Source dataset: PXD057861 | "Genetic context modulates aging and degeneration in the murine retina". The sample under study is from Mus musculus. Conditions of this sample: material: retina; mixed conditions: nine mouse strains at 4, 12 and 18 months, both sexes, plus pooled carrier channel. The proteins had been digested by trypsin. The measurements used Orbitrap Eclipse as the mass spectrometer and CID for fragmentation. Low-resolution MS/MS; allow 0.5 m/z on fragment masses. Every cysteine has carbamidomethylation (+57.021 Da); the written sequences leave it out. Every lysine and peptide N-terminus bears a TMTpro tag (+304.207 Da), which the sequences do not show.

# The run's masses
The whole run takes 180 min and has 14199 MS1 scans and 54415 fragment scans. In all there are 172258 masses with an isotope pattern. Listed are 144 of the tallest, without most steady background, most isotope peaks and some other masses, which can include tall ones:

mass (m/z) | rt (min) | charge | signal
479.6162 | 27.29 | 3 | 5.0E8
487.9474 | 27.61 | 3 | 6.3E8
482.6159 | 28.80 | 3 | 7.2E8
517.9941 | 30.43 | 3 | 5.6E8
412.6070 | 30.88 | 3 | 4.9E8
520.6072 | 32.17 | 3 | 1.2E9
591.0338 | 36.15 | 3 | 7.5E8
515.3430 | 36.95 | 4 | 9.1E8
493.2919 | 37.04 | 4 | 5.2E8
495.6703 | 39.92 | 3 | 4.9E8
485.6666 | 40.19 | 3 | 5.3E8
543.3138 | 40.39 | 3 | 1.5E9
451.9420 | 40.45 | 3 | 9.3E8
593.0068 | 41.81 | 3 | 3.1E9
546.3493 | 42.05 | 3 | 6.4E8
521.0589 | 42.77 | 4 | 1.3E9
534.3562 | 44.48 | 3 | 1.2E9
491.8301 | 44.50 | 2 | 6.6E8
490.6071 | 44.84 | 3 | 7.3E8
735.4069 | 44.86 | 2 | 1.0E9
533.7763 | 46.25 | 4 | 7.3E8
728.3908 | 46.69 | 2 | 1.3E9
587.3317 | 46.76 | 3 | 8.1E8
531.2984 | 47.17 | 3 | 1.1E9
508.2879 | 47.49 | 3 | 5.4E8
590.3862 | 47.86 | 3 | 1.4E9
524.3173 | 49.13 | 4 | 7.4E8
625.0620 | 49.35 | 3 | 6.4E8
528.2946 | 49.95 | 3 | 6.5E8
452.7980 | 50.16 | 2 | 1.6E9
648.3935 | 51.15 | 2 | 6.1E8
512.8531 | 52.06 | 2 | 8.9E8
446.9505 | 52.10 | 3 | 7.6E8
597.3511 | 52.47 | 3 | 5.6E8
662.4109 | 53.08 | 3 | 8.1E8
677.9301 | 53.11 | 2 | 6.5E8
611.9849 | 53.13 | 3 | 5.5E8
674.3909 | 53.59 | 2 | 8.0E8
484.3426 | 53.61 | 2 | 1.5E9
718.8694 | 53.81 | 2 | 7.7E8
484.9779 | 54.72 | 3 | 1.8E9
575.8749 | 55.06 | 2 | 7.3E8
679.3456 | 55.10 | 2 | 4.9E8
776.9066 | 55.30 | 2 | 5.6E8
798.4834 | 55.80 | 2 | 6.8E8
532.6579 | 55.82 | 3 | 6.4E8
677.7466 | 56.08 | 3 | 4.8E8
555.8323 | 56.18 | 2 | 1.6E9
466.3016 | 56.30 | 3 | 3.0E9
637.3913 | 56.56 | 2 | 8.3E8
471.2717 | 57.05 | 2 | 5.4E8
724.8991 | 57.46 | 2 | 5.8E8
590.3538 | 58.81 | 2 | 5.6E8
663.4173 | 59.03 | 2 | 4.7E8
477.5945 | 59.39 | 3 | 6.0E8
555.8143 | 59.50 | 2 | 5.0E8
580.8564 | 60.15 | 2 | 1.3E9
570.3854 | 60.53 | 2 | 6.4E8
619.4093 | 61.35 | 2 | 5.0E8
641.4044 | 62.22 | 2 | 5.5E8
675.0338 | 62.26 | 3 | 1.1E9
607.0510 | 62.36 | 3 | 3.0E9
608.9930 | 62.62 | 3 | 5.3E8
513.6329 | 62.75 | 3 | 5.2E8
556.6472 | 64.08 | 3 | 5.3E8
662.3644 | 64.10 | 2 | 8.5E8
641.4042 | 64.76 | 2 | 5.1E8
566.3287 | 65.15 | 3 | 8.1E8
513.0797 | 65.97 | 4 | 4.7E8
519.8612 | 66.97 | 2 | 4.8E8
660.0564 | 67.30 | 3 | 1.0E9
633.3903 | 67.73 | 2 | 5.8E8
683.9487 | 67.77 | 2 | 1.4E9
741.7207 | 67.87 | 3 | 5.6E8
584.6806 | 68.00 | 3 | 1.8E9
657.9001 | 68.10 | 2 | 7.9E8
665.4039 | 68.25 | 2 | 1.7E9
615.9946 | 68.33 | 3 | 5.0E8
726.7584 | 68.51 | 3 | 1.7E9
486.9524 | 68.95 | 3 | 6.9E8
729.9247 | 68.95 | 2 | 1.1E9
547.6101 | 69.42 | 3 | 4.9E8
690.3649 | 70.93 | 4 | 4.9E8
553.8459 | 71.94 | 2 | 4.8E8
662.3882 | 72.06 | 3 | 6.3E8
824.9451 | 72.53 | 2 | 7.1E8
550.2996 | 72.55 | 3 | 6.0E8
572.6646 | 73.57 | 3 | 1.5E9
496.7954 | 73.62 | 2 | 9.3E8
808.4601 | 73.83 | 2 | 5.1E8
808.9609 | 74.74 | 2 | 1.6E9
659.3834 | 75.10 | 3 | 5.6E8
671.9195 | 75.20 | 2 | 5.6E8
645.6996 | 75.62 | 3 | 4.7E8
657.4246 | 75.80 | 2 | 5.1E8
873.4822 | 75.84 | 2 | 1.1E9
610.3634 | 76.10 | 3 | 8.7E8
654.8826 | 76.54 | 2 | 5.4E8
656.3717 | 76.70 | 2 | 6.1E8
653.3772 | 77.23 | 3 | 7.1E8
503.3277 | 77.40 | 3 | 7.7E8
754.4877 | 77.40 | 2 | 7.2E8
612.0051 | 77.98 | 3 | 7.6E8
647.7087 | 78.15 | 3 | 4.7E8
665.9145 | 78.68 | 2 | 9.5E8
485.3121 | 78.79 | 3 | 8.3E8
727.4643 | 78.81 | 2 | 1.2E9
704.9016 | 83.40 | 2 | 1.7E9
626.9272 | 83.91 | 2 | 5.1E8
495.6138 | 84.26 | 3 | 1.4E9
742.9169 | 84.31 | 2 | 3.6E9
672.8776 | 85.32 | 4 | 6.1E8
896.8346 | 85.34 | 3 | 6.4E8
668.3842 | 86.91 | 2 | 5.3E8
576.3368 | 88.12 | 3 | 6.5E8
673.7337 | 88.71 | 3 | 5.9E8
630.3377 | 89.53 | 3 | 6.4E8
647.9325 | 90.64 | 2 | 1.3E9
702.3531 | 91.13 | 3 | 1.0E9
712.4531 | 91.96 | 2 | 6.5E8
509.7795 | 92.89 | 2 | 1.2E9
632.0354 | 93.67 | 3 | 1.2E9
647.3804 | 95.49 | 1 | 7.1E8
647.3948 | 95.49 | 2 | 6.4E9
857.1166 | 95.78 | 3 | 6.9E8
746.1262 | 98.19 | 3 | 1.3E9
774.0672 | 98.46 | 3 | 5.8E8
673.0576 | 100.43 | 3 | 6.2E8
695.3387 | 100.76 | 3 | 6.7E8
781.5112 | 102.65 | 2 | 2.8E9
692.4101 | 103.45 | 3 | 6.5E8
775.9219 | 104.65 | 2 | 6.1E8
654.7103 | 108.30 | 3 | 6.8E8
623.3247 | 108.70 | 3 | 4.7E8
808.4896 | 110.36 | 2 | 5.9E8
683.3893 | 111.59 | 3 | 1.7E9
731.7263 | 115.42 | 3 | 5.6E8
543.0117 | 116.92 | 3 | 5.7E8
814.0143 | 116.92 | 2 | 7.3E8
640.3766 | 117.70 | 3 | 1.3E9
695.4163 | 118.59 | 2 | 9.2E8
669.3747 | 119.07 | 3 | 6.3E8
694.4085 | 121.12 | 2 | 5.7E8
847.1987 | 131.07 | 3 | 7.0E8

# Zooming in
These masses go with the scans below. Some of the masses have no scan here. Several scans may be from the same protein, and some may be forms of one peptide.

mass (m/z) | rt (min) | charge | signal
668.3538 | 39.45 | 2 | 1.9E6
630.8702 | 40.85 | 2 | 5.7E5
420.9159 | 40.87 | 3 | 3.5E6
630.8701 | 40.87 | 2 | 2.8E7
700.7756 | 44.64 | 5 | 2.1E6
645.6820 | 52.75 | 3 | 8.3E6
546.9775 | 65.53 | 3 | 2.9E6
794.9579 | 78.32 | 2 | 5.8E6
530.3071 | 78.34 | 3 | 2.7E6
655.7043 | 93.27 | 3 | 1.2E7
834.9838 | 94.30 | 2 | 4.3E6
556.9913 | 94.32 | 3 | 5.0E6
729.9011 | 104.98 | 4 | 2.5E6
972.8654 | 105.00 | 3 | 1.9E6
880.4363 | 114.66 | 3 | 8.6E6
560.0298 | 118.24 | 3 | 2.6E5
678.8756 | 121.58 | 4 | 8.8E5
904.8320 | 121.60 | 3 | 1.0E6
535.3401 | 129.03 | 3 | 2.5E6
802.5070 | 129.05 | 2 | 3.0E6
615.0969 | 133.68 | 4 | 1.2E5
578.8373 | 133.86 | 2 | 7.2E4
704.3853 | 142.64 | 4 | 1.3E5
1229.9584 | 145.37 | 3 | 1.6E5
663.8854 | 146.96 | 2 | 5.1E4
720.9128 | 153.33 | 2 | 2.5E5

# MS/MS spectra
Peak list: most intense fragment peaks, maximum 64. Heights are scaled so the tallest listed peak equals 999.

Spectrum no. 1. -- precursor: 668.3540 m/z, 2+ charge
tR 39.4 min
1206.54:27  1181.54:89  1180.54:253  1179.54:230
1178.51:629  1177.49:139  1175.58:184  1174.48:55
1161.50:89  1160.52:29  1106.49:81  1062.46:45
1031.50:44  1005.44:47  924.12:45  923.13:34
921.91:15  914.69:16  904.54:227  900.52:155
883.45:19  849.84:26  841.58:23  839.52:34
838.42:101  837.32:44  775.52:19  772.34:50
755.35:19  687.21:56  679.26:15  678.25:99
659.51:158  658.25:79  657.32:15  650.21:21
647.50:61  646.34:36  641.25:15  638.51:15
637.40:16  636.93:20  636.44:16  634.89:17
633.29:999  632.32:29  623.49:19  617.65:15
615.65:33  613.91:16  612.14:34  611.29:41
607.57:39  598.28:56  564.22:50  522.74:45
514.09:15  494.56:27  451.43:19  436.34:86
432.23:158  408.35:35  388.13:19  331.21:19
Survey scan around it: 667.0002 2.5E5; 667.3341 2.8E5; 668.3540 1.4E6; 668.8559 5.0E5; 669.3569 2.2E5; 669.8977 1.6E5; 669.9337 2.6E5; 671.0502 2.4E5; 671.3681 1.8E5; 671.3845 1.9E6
Interpreted peaks: y4 at 432.23; y6 +PE at 658.25; y7 +N at 772.34; y8 +Q at 900.52; b1 +M at 436.34; b2 +Q at 564.22; b3 +N at 678.25; b5 +PE at 904.54; b6 +T at 1005.44; b7 +G at 1062.46; b8 +V at 1161.50; a1 at 408.35; a3 at 650.21; parent-H2O^2+ at 659.51; b3 M+1 at 679.26
Leading candidate: MQNPETGVR
Posterior probability: 0.99

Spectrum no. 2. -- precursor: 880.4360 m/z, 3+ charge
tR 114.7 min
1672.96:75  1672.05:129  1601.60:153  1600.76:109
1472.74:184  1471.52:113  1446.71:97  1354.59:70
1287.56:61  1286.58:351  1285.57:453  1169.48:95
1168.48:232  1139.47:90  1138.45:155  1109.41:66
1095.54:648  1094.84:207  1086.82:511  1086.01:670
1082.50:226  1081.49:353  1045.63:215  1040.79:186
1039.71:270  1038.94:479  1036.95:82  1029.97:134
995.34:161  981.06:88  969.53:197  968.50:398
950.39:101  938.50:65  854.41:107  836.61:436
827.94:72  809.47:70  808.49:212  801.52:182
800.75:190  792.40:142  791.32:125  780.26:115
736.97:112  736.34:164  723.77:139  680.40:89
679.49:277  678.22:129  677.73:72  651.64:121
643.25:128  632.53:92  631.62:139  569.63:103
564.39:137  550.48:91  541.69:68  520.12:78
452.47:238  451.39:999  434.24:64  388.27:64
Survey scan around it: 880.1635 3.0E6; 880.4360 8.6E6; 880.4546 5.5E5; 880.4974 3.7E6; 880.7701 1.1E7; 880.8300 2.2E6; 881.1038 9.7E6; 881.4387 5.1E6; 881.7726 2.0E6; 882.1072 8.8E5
Interpreted peaks: y1 +K at 451.39; y2 +L at 564.39; y3 +D at 679.49; y4 +E at 808.49; y6^2+ +AC at 520.12; y7 +E at 1168.48; y8 +W at 1354.59; y8^2+ at 678.22; y10^2+ +GF at 780.26; b1 +E at 434.24; b5 at 854.41; b7 +NL at 1081.49; b8 +G at 1138.45; b8^2+ at 569.63; b9 +F at 1285.57; b9^2+ at 643.25; b10^2+ +W at 736.34; b11 +E at 1600.76; b11^2+ at 800.75; b14^2+ +ACE at 981.06; b15^2+ +D at 1038.94; b16-H2O^2+ at 1086.01; y11^2+ or b12^2+ at 836.61; b6-H2O or y5-H2O at 950.39; y5 or b6 at 968.50; y11 or b12 at 1672.05; y1 M+1 at 452.47; y3 M+1 at 680.40; y4 M+1 at 809.47; b7 M+1 at 1082.50; b8 M+1 at 1139.47; y7 M+1 at 1169.48; b9 M+1 at 1286.58
Leading candidate: EFSGENLGFWEACEDLK
Posterior probability: 0.99

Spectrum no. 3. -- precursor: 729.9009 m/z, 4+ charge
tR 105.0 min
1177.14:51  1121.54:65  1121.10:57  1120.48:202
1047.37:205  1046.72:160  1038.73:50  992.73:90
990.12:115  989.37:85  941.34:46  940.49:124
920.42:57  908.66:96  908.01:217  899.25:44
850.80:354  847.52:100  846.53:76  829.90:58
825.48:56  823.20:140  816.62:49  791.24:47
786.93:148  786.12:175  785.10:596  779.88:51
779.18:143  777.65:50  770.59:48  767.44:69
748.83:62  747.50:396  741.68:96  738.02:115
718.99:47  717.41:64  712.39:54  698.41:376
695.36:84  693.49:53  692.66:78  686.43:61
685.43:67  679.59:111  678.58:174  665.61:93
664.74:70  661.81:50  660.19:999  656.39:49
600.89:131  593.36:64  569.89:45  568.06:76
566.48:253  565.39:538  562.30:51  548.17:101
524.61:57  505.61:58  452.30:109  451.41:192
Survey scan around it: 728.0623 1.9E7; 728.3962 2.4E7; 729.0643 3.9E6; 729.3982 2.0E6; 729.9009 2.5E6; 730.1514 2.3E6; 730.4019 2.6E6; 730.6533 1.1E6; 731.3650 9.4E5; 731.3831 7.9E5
Interpreted peaks: y1 +K at 451.41; y2 +N at 565.39; y3 +L at 678.58; y4 +F at 825.48; y5 +D at 940.49; b4 at 717.41; b5 +E at 846.53; b9^2+ at 850.80; b11^2+ +NY at 989.37; b12^2+ +D at 1046.72; b13^2+ or b7-H2O at 1120.48; y2 M+1 at 566.48; y5 M+1 at 941.34
Leading candidate: GILEEYEKENYDFLNK
Posterior probability: 0.99

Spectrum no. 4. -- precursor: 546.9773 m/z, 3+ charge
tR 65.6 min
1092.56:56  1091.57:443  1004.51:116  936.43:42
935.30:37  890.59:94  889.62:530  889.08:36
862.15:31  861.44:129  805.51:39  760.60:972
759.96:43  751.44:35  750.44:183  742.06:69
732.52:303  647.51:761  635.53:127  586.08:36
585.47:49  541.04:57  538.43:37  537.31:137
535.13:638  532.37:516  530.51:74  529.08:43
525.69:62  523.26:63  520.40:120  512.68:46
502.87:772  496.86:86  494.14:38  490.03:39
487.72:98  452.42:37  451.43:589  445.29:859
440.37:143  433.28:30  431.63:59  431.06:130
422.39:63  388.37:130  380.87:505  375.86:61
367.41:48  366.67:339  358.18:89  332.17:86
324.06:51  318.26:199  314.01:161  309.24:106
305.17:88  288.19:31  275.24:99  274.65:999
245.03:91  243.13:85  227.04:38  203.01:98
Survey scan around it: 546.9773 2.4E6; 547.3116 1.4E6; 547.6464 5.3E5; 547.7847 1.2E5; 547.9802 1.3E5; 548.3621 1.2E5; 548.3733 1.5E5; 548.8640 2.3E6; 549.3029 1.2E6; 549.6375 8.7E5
Interpreted peaks: y1 +K at 451.43; y3 +SP at 635.53; y3^2+ at 318.26; y4 +D at 750.44; y4^2+ at 375.86; y5^2+ +E at 440.37; y6^2+ +L at 496.86; b2 +AG at 433.28; b4 +DV at 647.51; b5 +L at 760.60; b5^2+ at 380.87; b6 +E at 889.62; b6^2+ at 445.29; b7 +D at 1004.51; b7^2+ at 502.87; b8 +S at 1091.57; b9-H2O^2+ at 586.08; a3 at 520.40; b8-H2O^2+ or y7-H2O^2+ at 537.31; y4-H2O or a5 at 732.52; y1 M+1 at 452.42; y4 M+1 at 751.44; b6 M+1 at 890.59; b8 M+1 at 1092.56
Leading candidate: AGDVLEDSPK
Posterior probability: 0.95

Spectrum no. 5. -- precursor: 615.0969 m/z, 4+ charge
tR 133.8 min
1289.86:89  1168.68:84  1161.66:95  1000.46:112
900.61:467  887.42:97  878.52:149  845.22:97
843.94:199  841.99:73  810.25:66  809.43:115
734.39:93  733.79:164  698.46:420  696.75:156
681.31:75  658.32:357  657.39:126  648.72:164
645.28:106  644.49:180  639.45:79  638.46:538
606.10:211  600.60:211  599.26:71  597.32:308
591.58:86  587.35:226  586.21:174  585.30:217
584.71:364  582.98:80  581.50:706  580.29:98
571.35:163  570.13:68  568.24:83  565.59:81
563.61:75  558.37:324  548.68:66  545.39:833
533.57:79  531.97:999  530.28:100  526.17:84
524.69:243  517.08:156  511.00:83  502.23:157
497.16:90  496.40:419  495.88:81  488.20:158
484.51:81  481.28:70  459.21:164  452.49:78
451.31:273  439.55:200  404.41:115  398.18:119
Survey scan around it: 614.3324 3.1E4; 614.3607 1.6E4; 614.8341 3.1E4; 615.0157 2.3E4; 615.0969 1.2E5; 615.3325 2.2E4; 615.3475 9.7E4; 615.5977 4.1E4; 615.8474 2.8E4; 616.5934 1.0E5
Interpreted peaks: y4 at 488.20; y5 +G at 545.39; y6 +L at 658.32; y11 at 1168.68; y11^2+ at 584.71; y12^2+ +Q at 648.72; y13^2+ +V at 698.46; y14^2+ +A at 733.79; b5 at 878.52; b6^2+ +I at 496.40; b7^2+ +A at 531.97; b8 +V at 1161.66; b8^2+ at 581.50; b9 +Q at 1289.86; b13^2+ at 843.94; b14^2+ +L at 900.61
Leading candidate: FILEAIAVQPGDQLLGPESR
Posterior probability: 0.99

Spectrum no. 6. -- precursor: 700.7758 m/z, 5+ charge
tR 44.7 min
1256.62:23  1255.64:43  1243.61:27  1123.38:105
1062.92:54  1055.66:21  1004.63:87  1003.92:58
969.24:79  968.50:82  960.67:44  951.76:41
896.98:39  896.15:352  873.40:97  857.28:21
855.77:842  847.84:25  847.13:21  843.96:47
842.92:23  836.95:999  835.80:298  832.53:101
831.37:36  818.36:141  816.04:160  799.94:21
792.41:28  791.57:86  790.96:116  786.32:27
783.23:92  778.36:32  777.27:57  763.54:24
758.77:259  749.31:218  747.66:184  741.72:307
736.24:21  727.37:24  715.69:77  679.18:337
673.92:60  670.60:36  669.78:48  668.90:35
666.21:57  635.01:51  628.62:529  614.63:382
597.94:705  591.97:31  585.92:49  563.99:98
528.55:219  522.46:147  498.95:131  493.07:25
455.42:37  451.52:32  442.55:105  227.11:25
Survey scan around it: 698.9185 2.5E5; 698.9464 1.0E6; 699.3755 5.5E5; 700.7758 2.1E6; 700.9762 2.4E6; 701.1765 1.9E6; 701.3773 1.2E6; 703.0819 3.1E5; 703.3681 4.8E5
Interpreted peaks: y2^2+ +KK at 442.55; y5^2+ +DGD at 585.92; y6^2+ +G at 614.63; y7^2+ +E at 679.18; y8^2+ +H at 747.66; y9^2+ +A at 783.23; y11^2+ +PE at 896.15; y11^3+ at 597.94; y12^2+ +E at 960.67; y15^2+ +PEV at 1123.38; y15^3+ at 749.31; b5^2+ at 563.99; b6 +E at 1255.64; b6^2+ at 628.62; b8^2+ +PE at 741.72; b9^2+ +V at 790.96; b10^2+ +E at 855.77; b12^2+ +PE at 968.50; b15^3+ +AHE at 758.77; b19^3+ at 873.40; b4^2+ or y4^2+ at 528.55; y17^3+ or b17^3+ at 816.04; b6 M+1 at 1256.62
Leading candidate: KSCAAEPEVEPEAHEGDGDKK
Posterior probability: 0.99

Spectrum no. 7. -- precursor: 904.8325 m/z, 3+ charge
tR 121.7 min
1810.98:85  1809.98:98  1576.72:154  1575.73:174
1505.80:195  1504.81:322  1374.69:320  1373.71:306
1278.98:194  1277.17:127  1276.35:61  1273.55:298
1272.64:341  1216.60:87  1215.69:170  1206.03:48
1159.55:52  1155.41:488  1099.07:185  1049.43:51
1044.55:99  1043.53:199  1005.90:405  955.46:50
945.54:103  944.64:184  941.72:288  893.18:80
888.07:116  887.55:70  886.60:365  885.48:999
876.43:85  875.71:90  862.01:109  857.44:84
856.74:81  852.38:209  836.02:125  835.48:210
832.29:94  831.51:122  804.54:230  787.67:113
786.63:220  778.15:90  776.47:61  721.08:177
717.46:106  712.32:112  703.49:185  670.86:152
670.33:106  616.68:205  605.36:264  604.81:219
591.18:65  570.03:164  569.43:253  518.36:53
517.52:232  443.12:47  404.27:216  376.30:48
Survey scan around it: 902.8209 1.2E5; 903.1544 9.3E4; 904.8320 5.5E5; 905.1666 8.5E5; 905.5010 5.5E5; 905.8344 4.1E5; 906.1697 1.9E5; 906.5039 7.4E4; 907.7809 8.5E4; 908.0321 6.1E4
Interpreted peaks: y5 at 703.49; y6 +Q at 831.51; y7 +L at 944.64; y8 +V at 1043.53; y10 +GD at 1215.69; y11 +G at 1272.64; y12 +T at 1373.71; y13 +M at 1504.81; y14 +A at 1575.73; y16 +PH at 1809.98; y17^2+ +V at 955.46; y19^2+ +TS at 1049.43; b3 +VLV at 616.68; b4 +T at 717.46; b5 +S at 804.54; b8^2+ +VPH at 569.43; b9^2+ +A at 605.36; b10^2+ +M at 670.33; b11^2+ +T at 721.08; b13^2+ +GG at 778.15; b14^2+ +D at 835.48; b15^2+ +V at 885.48; b16^2+ +L at 941.72; b17^2+ +Q at 1005.90; b20^2+ +WIT at 1206.03; b5-H2O at 786.63; a1 at 376.30; a5 at 776.47; y3 or b1 at 404.27; b2 or y4 at 517.52; b19^2+ or y21^2+ at 1155.41; b5-H2O M+1 at 787.67; y7 M+1 at 945.54; y8 M+1 at 1044.55; y10 M+1 at 1216.60; y11 M+1 at 1273.55; y12 M+1 at 1374.69; y13 M+1 at 1505.80; y14 M+1 at 1576.72; y16 M+1 at 1810.98
Leading candidate: VLVTSVPHAMTGGDVLQWITQR
Posterior probability: 0.99

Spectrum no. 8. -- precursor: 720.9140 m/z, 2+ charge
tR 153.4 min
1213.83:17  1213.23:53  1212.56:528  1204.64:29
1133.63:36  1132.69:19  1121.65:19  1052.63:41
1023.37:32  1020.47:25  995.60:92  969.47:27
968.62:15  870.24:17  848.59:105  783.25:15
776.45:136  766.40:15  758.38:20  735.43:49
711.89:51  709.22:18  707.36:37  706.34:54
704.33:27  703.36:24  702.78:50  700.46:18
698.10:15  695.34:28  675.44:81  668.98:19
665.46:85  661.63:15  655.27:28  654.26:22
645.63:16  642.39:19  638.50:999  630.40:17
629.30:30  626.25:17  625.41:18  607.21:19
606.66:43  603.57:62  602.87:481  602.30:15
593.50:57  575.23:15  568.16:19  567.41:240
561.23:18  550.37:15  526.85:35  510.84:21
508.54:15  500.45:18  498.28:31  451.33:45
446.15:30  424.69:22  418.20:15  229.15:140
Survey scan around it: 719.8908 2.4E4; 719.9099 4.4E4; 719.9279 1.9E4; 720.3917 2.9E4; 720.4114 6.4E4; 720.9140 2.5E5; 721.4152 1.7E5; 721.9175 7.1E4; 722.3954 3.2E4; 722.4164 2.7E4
Interpreted peaks: y6 at 665.46; y9 +AWT at 1023.37; b3 +LAW at 675.44; b4 +T at 776.45; b6 +PF at 1020.47; b7 +L at 1133.63; b8 +A at 1204.64; b4-H2O at 758.38; parent-H2O^2+ at 711.89
Leading candidate: LAWTPFLAAF
Posterior probability: 0.90

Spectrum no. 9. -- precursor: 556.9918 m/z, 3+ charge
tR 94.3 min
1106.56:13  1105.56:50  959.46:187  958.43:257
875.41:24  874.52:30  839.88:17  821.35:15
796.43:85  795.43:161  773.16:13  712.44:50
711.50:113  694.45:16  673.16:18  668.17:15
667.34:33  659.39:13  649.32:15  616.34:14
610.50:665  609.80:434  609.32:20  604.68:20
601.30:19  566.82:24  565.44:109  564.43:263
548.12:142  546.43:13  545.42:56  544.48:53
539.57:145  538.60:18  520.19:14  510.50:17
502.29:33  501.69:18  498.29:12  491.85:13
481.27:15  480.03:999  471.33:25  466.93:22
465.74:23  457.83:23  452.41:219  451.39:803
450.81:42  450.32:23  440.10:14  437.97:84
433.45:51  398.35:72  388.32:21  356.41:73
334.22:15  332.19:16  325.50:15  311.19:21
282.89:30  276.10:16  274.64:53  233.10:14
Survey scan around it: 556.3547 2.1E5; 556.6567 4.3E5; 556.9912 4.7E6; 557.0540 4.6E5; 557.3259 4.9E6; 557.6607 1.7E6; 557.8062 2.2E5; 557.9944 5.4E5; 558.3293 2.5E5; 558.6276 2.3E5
Interpreted peaks: y1 +K at 451.39; y2 +L at 564.43; y2^2+ at 282.89; y3 +F at 711.50; y3^2+ at 356.41; y4 +Y at 874.52; y4^2+ at 437.97; b3 +QSF at 667.34; b4 +Q at 795.43; b4^2+ at 398.35; b5 +Y at 958.43; b5^2+ at 480.03; b6 +F at 1105.56; b7^2+ +L at 609.80; b6-H2O^2+ at 544.48; y1 M+1 at 452.41; y2 M+1 at 565.44; b3 M+1 at 668.17; y3 M+1 at 712.44; b4 M+1 at 796.43; b5 M+1 at 959.46; b6 M+1 at 1106.56
Leading candidate: QSFQYFLK
Posterior probability: 0.99

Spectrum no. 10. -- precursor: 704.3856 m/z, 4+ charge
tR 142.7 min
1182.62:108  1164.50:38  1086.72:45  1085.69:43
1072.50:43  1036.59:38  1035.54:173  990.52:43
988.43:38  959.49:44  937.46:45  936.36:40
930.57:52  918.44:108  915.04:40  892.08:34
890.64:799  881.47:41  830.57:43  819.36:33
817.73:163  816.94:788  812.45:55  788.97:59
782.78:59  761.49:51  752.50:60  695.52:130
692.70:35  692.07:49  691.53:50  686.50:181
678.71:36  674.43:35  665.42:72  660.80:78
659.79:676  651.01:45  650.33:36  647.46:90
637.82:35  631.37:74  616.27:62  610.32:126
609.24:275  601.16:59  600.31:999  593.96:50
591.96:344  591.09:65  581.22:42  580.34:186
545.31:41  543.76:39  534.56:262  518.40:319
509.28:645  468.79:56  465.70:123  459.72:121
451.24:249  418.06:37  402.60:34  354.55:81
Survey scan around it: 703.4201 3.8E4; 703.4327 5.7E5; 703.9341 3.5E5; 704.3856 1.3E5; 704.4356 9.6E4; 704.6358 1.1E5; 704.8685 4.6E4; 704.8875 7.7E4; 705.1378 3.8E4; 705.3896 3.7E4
Interpreted peaks: y1 +K at 451.24; y2 +E at 580.34; y8^2+ at 647.46; y11^2+ +PEI at 816.94; y12^2+ +F at 890.64; y14^2+ +TV at 990.52; b4 at 631.37; b8 at 1035.54; b8^2+ at 518.40; b9 +F at 1182.62; b9^2+ at 591.96; b7-H2O at 918.44; y2 M+1 at 581.22; b8 M+1 at 1036.59
Leading candidate: PGGDFGTVFPEIPVEFLQEK
Posterior probability: 0.99

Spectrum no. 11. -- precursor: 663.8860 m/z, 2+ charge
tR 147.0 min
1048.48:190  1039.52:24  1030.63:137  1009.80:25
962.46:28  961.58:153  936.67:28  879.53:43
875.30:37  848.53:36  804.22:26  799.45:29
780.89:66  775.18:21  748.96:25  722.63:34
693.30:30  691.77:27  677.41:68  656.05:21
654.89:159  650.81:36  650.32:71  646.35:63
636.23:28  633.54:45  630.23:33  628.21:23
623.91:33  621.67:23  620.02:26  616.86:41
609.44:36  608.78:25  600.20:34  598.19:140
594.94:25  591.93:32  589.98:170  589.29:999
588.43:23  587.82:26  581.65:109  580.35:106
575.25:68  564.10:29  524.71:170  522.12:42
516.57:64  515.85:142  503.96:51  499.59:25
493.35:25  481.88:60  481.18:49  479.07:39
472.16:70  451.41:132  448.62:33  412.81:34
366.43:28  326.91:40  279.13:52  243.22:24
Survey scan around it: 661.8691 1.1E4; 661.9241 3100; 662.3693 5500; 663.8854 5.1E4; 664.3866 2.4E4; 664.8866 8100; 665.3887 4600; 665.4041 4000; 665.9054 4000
Interpreted peaks: y2 +FL at 279.13; y5 +TLS at 580.35; y6 +P at 677.41; b3 +LMT at 650.32; b5 +PT at 848.53; b6 +L at 961.58; b7 +S at 1048.48; b7-H2O at 1030.63; parent-H2O^2+ at 654.89; b6 M+1 at 962.46
Leading candidate: LMTPTLSFL
Posterior probability: 0.99

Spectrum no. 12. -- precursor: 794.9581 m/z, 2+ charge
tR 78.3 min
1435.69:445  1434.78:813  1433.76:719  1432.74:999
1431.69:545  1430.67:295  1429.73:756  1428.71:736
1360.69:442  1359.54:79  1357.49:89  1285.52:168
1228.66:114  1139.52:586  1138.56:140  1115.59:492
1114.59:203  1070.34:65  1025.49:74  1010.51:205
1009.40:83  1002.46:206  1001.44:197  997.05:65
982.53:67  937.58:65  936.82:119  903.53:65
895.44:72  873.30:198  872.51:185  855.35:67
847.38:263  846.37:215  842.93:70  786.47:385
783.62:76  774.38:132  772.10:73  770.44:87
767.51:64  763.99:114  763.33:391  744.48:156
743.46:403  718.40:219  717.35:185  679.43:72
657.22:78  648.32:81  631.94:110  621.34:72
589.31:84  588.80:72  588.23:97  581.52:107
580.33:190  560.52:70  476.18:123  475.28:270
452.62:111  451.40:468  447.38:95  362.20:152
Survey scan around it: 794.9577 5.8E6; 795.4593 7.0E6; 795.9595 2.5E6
Against scan 3, this peptide measures about 1327.67 Da lighter. Recurring here: scan 3's b4, b5 and y1.
Interpreted peaks: y1 +K at 451.40; y2 +E at 580.33; y3 +Y at 743.46; y4 +E at 872.51; y5 +E at 1001.44; y6 +L at 1114.59; b1 +G at 362.20; b2 +I at 475.28; b3 +L at 588.23; b4 +E at 717.35; b5 +E at 846.37; b6 +Y at 1009.40; b7 +E at 1138.56; y4-NH3 at 855.35; a2 at 447.38; a3 at 560.52; y3 M+1 at 744.48
Leading candidate: GILEEYEK
Posterior probability: 0.99

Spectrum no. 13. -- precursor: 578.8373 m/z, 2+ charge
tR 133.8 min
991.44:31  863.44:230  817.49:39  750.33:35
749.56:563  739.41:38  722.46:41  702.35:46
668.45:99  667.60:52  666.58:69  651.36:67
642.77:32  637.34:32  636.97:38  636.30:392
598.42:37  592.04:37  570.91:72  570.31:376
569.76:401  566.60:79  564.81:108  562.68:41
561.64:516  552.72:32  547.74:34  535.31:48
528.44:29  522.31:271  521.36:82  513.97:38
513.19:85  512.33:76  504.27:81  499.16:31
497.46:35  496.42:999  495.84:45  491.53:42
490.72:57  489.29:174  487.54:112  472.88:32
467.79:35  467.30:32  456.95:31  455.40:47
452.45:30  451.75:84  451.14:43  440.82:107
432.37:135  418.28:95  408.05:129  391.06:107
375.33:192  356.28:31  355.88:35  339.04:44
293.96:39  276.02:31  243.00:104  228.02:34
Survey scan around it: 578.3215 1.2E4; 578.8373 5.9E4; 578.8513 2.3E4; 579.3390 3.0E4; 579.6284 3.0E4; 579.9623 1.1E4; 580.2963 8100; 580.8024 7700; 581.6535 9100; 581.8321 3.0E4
Interpreted peaks: y3 +NQF at 408.05; y4 +L at 521.36; y5 +F at 668.45; y6 +A at 739.41; b1 +L at 418.28; b2 +A at 489.29; b3 +F at 636.30; b4 +L at 749.56; b5 +N at 863.44; b6 +Q at 991.44; y2-H2O at 276.02; y3-NH3 at 391.06; y4-NH3 at 504.27; y5-NH3 at 651.36; parent-H2O^2+ at 569.76
Leading candidate: LAFLNQF
Posterior probability: 0.99

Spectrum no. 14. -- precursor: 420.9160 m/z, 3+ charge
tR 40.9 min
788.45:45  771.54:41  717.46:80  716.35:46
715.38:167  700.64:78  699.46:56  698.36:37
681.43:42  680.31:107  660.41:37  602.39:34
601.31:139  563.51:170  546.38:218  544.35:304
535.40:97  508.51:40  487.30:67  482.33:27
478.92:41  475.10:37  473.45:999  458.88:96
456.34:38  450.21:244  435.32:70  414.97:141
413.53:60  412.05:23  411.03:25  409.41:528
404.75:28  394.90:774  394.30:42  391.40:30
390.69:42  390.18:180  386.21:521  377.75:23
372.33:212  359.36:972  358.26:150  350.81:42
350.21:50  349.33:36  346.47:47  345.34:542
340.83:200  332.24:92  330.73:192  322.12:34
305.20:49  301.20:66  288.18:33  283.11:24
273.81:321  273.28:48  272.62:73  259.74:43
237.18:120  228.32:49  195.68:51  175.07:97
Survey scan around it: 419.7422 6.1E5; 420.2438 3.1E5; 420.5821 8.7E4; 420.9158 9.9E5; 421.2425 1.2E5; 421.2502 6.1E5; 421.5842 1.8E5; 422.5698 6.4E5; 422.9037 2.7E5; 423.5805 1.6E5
Interpreted peaks: y1 +R at 175.07; y2 +I at 288.18; y3 +G at 345.34; y4 +Q at 473.45; y4^2+ at 237.18; y5 +A at 544.35; y6 +G at 601.31; y6^2+ at 301.20; y7 +N at 715.38; y7^2+ at 358.26; b2 +IQ at 546.38; b2^2+ at 273.81; b3 +N at 660.41; b3^2+ at 330.73; b4 +G at 717.46; b4^2+ at 359.36; b5 +A at 788.45; b5^2+ at 394.90; b6^2+ +Q at 458.88; a1 at 390.18; parent-H2O^3+ at 414.97; y6 M+1 at 602.39; y7 M+1 at 716.35
Leading candidate: IQNGAQGIR
Posterior probability: 0.99

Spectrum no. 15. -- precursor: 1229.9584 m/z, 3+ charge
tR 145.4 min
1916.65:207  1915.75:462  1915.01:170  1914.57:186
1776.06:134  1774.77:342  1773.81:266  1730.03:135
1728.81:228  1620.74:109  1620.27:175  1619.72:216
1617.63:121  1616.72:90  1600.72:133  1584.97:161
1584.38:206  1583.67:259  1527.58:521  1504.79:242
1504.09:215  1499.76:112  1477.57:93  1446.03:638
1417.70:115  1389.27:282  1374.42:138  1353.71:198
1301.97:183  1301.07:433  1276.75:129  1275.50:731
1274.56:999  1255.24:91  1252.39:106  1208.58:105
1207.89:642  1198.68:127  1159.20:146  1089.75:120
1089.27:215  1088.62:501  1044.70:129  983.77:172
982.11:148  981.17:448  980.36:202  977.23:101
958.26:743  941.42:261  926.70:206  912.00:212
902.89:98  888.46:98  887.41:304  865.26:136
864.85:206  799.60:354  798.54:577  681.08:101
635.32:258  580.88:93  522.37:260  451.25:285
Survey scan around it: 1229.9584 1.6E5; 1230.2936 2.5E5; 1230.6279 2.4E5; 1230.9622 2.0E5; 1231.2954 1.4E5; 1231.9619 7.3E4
Interpreted peaks: y1 +K at 451.25; y2 +A at 522.37; y3 +L at 635.32; y4 +Y at 798.54; y13 at 1773.81; y13^2+ at 887.41; y14^2+ +W at 980.36; y15^2+ +Q at 1044.70; y17^2+ +TQ at 1159.20; y18^2+ +P at 1207.89; y19^2+ +W at 1301.07; y20^2+ +F at 1374.42; y22^2+ +PY at 1504.09; b5 at 941.42; b6 +F at 1088.62; b7 +W at 1274.56; b10 +PTQ at 1600.72; b11 +Q at 1728.81; b12 +W at 1915.01; b12^2+ at 958.26; b20^2+ at 1389.27; b21^2+ +I at 1446.03; b22^2+ +Y at 1527.58; b24^2+ +LA at 1619.72; y18-H2O^2+ at 1198.68; b19^2+ or b8-H2O at 1353.71; b23^2+ or b10-NH3 at 1583.67; y4 M+1 at 799.60; b7 M+1 at 1275.50; y13 M+1 at 1774.77
Leading candidate: FQTPYFWPTQQWPAEDTDYAIYLAK
Posterior probability: 0.99

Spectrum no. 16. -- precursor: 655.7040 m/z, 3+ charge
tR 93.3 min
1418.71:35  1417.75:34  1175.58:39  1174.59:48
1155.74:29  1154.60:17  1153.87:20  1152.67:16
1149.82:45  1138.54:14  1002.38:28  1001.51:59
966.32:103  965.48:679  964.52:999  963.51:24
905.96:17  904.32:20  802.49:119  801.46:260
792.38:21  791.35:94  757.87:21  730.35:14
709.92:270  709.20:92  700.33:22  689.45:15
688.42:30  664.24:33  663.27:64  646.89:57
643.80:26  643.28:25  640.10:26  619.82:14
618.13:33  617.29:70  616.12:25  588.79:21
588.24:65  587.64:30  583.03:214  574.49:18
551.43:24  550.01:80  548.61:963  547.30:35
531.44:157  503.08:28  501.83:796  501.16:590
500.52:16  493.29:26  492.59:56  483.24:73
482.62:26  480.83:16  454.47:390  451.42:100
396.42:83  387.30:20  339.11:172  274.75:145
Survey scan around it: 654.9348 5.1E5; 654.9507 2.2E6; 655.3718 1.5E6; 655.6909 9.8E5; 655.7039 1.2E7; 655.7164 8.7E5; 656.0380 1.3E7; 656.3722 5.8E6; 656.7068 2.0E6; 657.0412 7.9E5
Interpreted peaks: y1 +K at 451.42; y2 +P at 548.61; y2^2+ at 274.75; y3 +D at 663.27; y4 +Q at 791.35; y4^2+ at 396.42; y6 +PL at 1001.51; y6^2+ at 501.16; y7^2+ +Y at 583.03; b3 +YGY at 688.42; b4 +I at 801.46; b5 +Y at 964.52; b7 +PL at 1174.59; b9 +QD at 1417.75; b9^2+ at 709.20; b10^2+ +P at 757.87; b9-H2O^2+ at 700.33; b6^2+ or y2-NH3 at 531.44; y3 M+1 at 664.24; b3 M+1 at 689.45; y4 M+1 at 792.38; b4 M+1 at 802.49; b5 M+1 at 965.48; y6 M+1 at 1002.38; b7 M+1 at 1175.58; b9 M+1 at 1418.71
Leading candidate: YGYIYPLQDPK
Posterior probability: 0.99

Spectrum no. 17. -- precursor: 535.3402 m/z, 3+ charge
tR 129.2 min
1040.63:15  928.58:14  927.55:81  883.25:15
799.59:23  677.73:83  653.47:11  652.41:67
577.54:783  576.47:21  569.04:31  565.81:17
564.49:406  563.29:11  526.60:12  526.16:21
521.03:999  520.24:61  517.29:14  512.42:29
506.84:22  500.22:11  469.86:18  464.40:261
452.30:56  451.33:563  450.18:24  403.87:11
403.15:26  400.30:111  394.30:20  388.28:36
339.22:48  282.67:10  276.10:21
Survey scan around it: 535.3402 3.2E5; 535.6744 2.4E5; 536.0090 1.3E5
Interpreted peaks: y1 +K at 451.33; y2 +L at 564.49; y3 +L at 677.73; y3^2+ at 339.22; b3 +SFL at 652.41; b4 +F at 799.59; b4^2+ at 400.30; b5 +Q at 927.55; b5^2+ at 464.40; b6 +L at 1040.63; b6^2+ at 521.03; b7^2+ +L at 577.54; y4-H2O^2+ at 394.30; y1 M+1 at 452.30; b3 M+1 at 653.47; b5 M+1 at 928.58
Leading candidate: SFLFQLLK
Posterior probability: 0.99

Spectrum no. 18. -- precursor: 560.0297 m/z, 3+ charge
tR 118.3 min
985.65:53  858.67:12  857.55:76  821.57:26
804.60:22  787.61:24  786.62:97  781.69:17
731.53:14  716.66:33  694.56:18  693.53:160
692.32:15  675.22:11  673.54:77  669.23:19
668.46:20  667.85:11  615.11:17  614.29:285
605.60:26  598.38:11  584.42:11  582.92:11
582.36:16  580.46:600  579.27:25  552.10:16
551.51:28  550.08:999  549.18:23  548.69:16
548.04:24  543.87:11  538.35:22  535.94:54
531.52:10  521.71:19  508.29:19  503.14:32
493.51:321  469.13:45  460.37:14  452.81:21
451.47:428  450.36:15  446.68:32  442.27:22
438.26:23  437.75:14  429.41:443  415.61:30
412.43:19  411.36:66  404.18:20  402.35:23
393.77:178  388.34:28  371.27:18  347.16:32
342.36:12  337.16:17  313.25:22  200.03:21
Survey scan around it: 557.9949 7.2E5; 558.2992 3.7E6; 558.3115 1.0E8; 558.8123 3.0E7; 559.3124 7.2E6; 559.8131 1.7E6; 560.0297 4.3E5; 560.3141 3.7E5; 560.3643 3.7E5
Interpreted peaks: y1 +K at 451.47; y2 +E at 580.46; y3 +L at 693.53; y4 +Q at 821.57; y4^2+ at 411.36; b4 at 673.54; b5 +L at 786.62; b5^2+ at 393.77; b6 +A at 857.55; b6^2+ at 429.41; b7 +Q at 985.65; b7^2+ at 493.51; b8^2+ +L at 550.08; b9^2+ +E at 614.29; y4-NH3 at 804.60; b9-H2O^2+ at 605.60; y3 M+1 at 694.56; b5 M+1 at 787.61; b6 M+1 at 858.67
Leading candidate: VVGLLAQLEK
Posterior probability: 0.99

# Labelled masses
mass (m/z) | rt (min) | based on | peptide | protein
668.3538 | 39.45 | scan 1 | MQNPETGVR | Rgs9
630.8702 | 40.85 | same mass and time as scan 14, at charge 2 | IQNGAQGIR | Hnrnph1
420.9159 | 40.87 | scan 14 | IQNGAQGIR | Hnrnph1
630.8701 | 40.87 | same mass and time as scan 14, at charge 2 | IQNGAQGIR | Hnrnph1
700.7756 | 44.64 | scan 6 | KSCAAEPEVEPEAHEGDGDKK | Hdgf
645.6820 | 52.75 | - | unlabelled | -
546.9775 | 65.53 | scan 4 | AGDVLEDSPK | Hdgf
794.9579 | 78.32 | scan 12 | GILEEYEK | Rgs9
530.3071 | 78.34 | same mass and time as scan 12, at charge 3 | GILEEYEK | Rgs9
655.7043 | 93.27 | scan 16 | YGYIYPLQDPK | Rgs9
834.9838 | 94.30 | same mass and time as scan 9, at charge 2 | QSFQYFLK | Rgs9
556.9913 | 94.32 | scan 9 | QSFQYFLK | Rgs9
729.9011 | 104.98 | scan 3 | GILEEYEKENYDFLNK | Rgs9
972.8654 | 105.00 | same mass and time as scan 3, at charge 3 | GILEEYEKENYDFLNK | Rgs9
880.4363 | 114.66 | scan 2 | EFSGENLGFWEACEDLK | Rgs9
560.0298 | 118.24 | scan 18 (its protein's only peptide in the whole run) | VVGLLAQLEK | Agtpbp1 (rests on one peptide)
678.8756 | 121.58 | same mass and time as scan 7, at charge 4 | VLVTSVPHAMTGGDVLQWITQR | Rgs9
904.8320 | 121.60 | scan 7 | VLVTSVPHAMTGGDVLQWITQR | Rgs9
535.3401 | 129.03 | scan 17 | SFLFQLLK | Cdk5
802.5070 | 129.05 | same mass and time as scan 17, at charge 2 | SFLFQLLK | Cdk5
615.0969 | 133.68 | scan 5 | FILEAIAVQPGDQLLGPESR | Htt
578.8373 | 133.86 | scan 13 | LAFLNQF | Atp6v0d1
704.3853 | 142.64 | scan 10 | PGGDFGTVFPEIPVEFLQEK | Htt
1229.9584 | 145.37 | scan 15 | FQTPYFWPTQQWPAEDTDYAIYLAK | Rgs9
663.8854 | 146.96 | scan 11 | LMTPTLSFL | Map7d1
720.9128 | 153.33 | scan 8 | LAWTPFLAAF | Arfgef1

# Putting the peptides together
- Scans 1, 2, 3, 7, 9, 12, 15 and 16: 8 peptides of Regulator of G-protein signaling 9 (Rgs9, O54828). These scans cover residues 27-35, 41-62, 80-90, 103-127, 134-149, 311-318 and 320-336 of its 675 residues.
- Scans 4 and 6: 2 peptides of Hepatoma-derived growth factor (Hdgf, P51859). These scans cover residues 106-126 and 158-167 of its 237 residues.
- Scans 5 and 10: 2 peptides of Huntingtin (Htt, P42859). These scans cover residues 2292-2311 and 2401-2420 of its 3119 residues.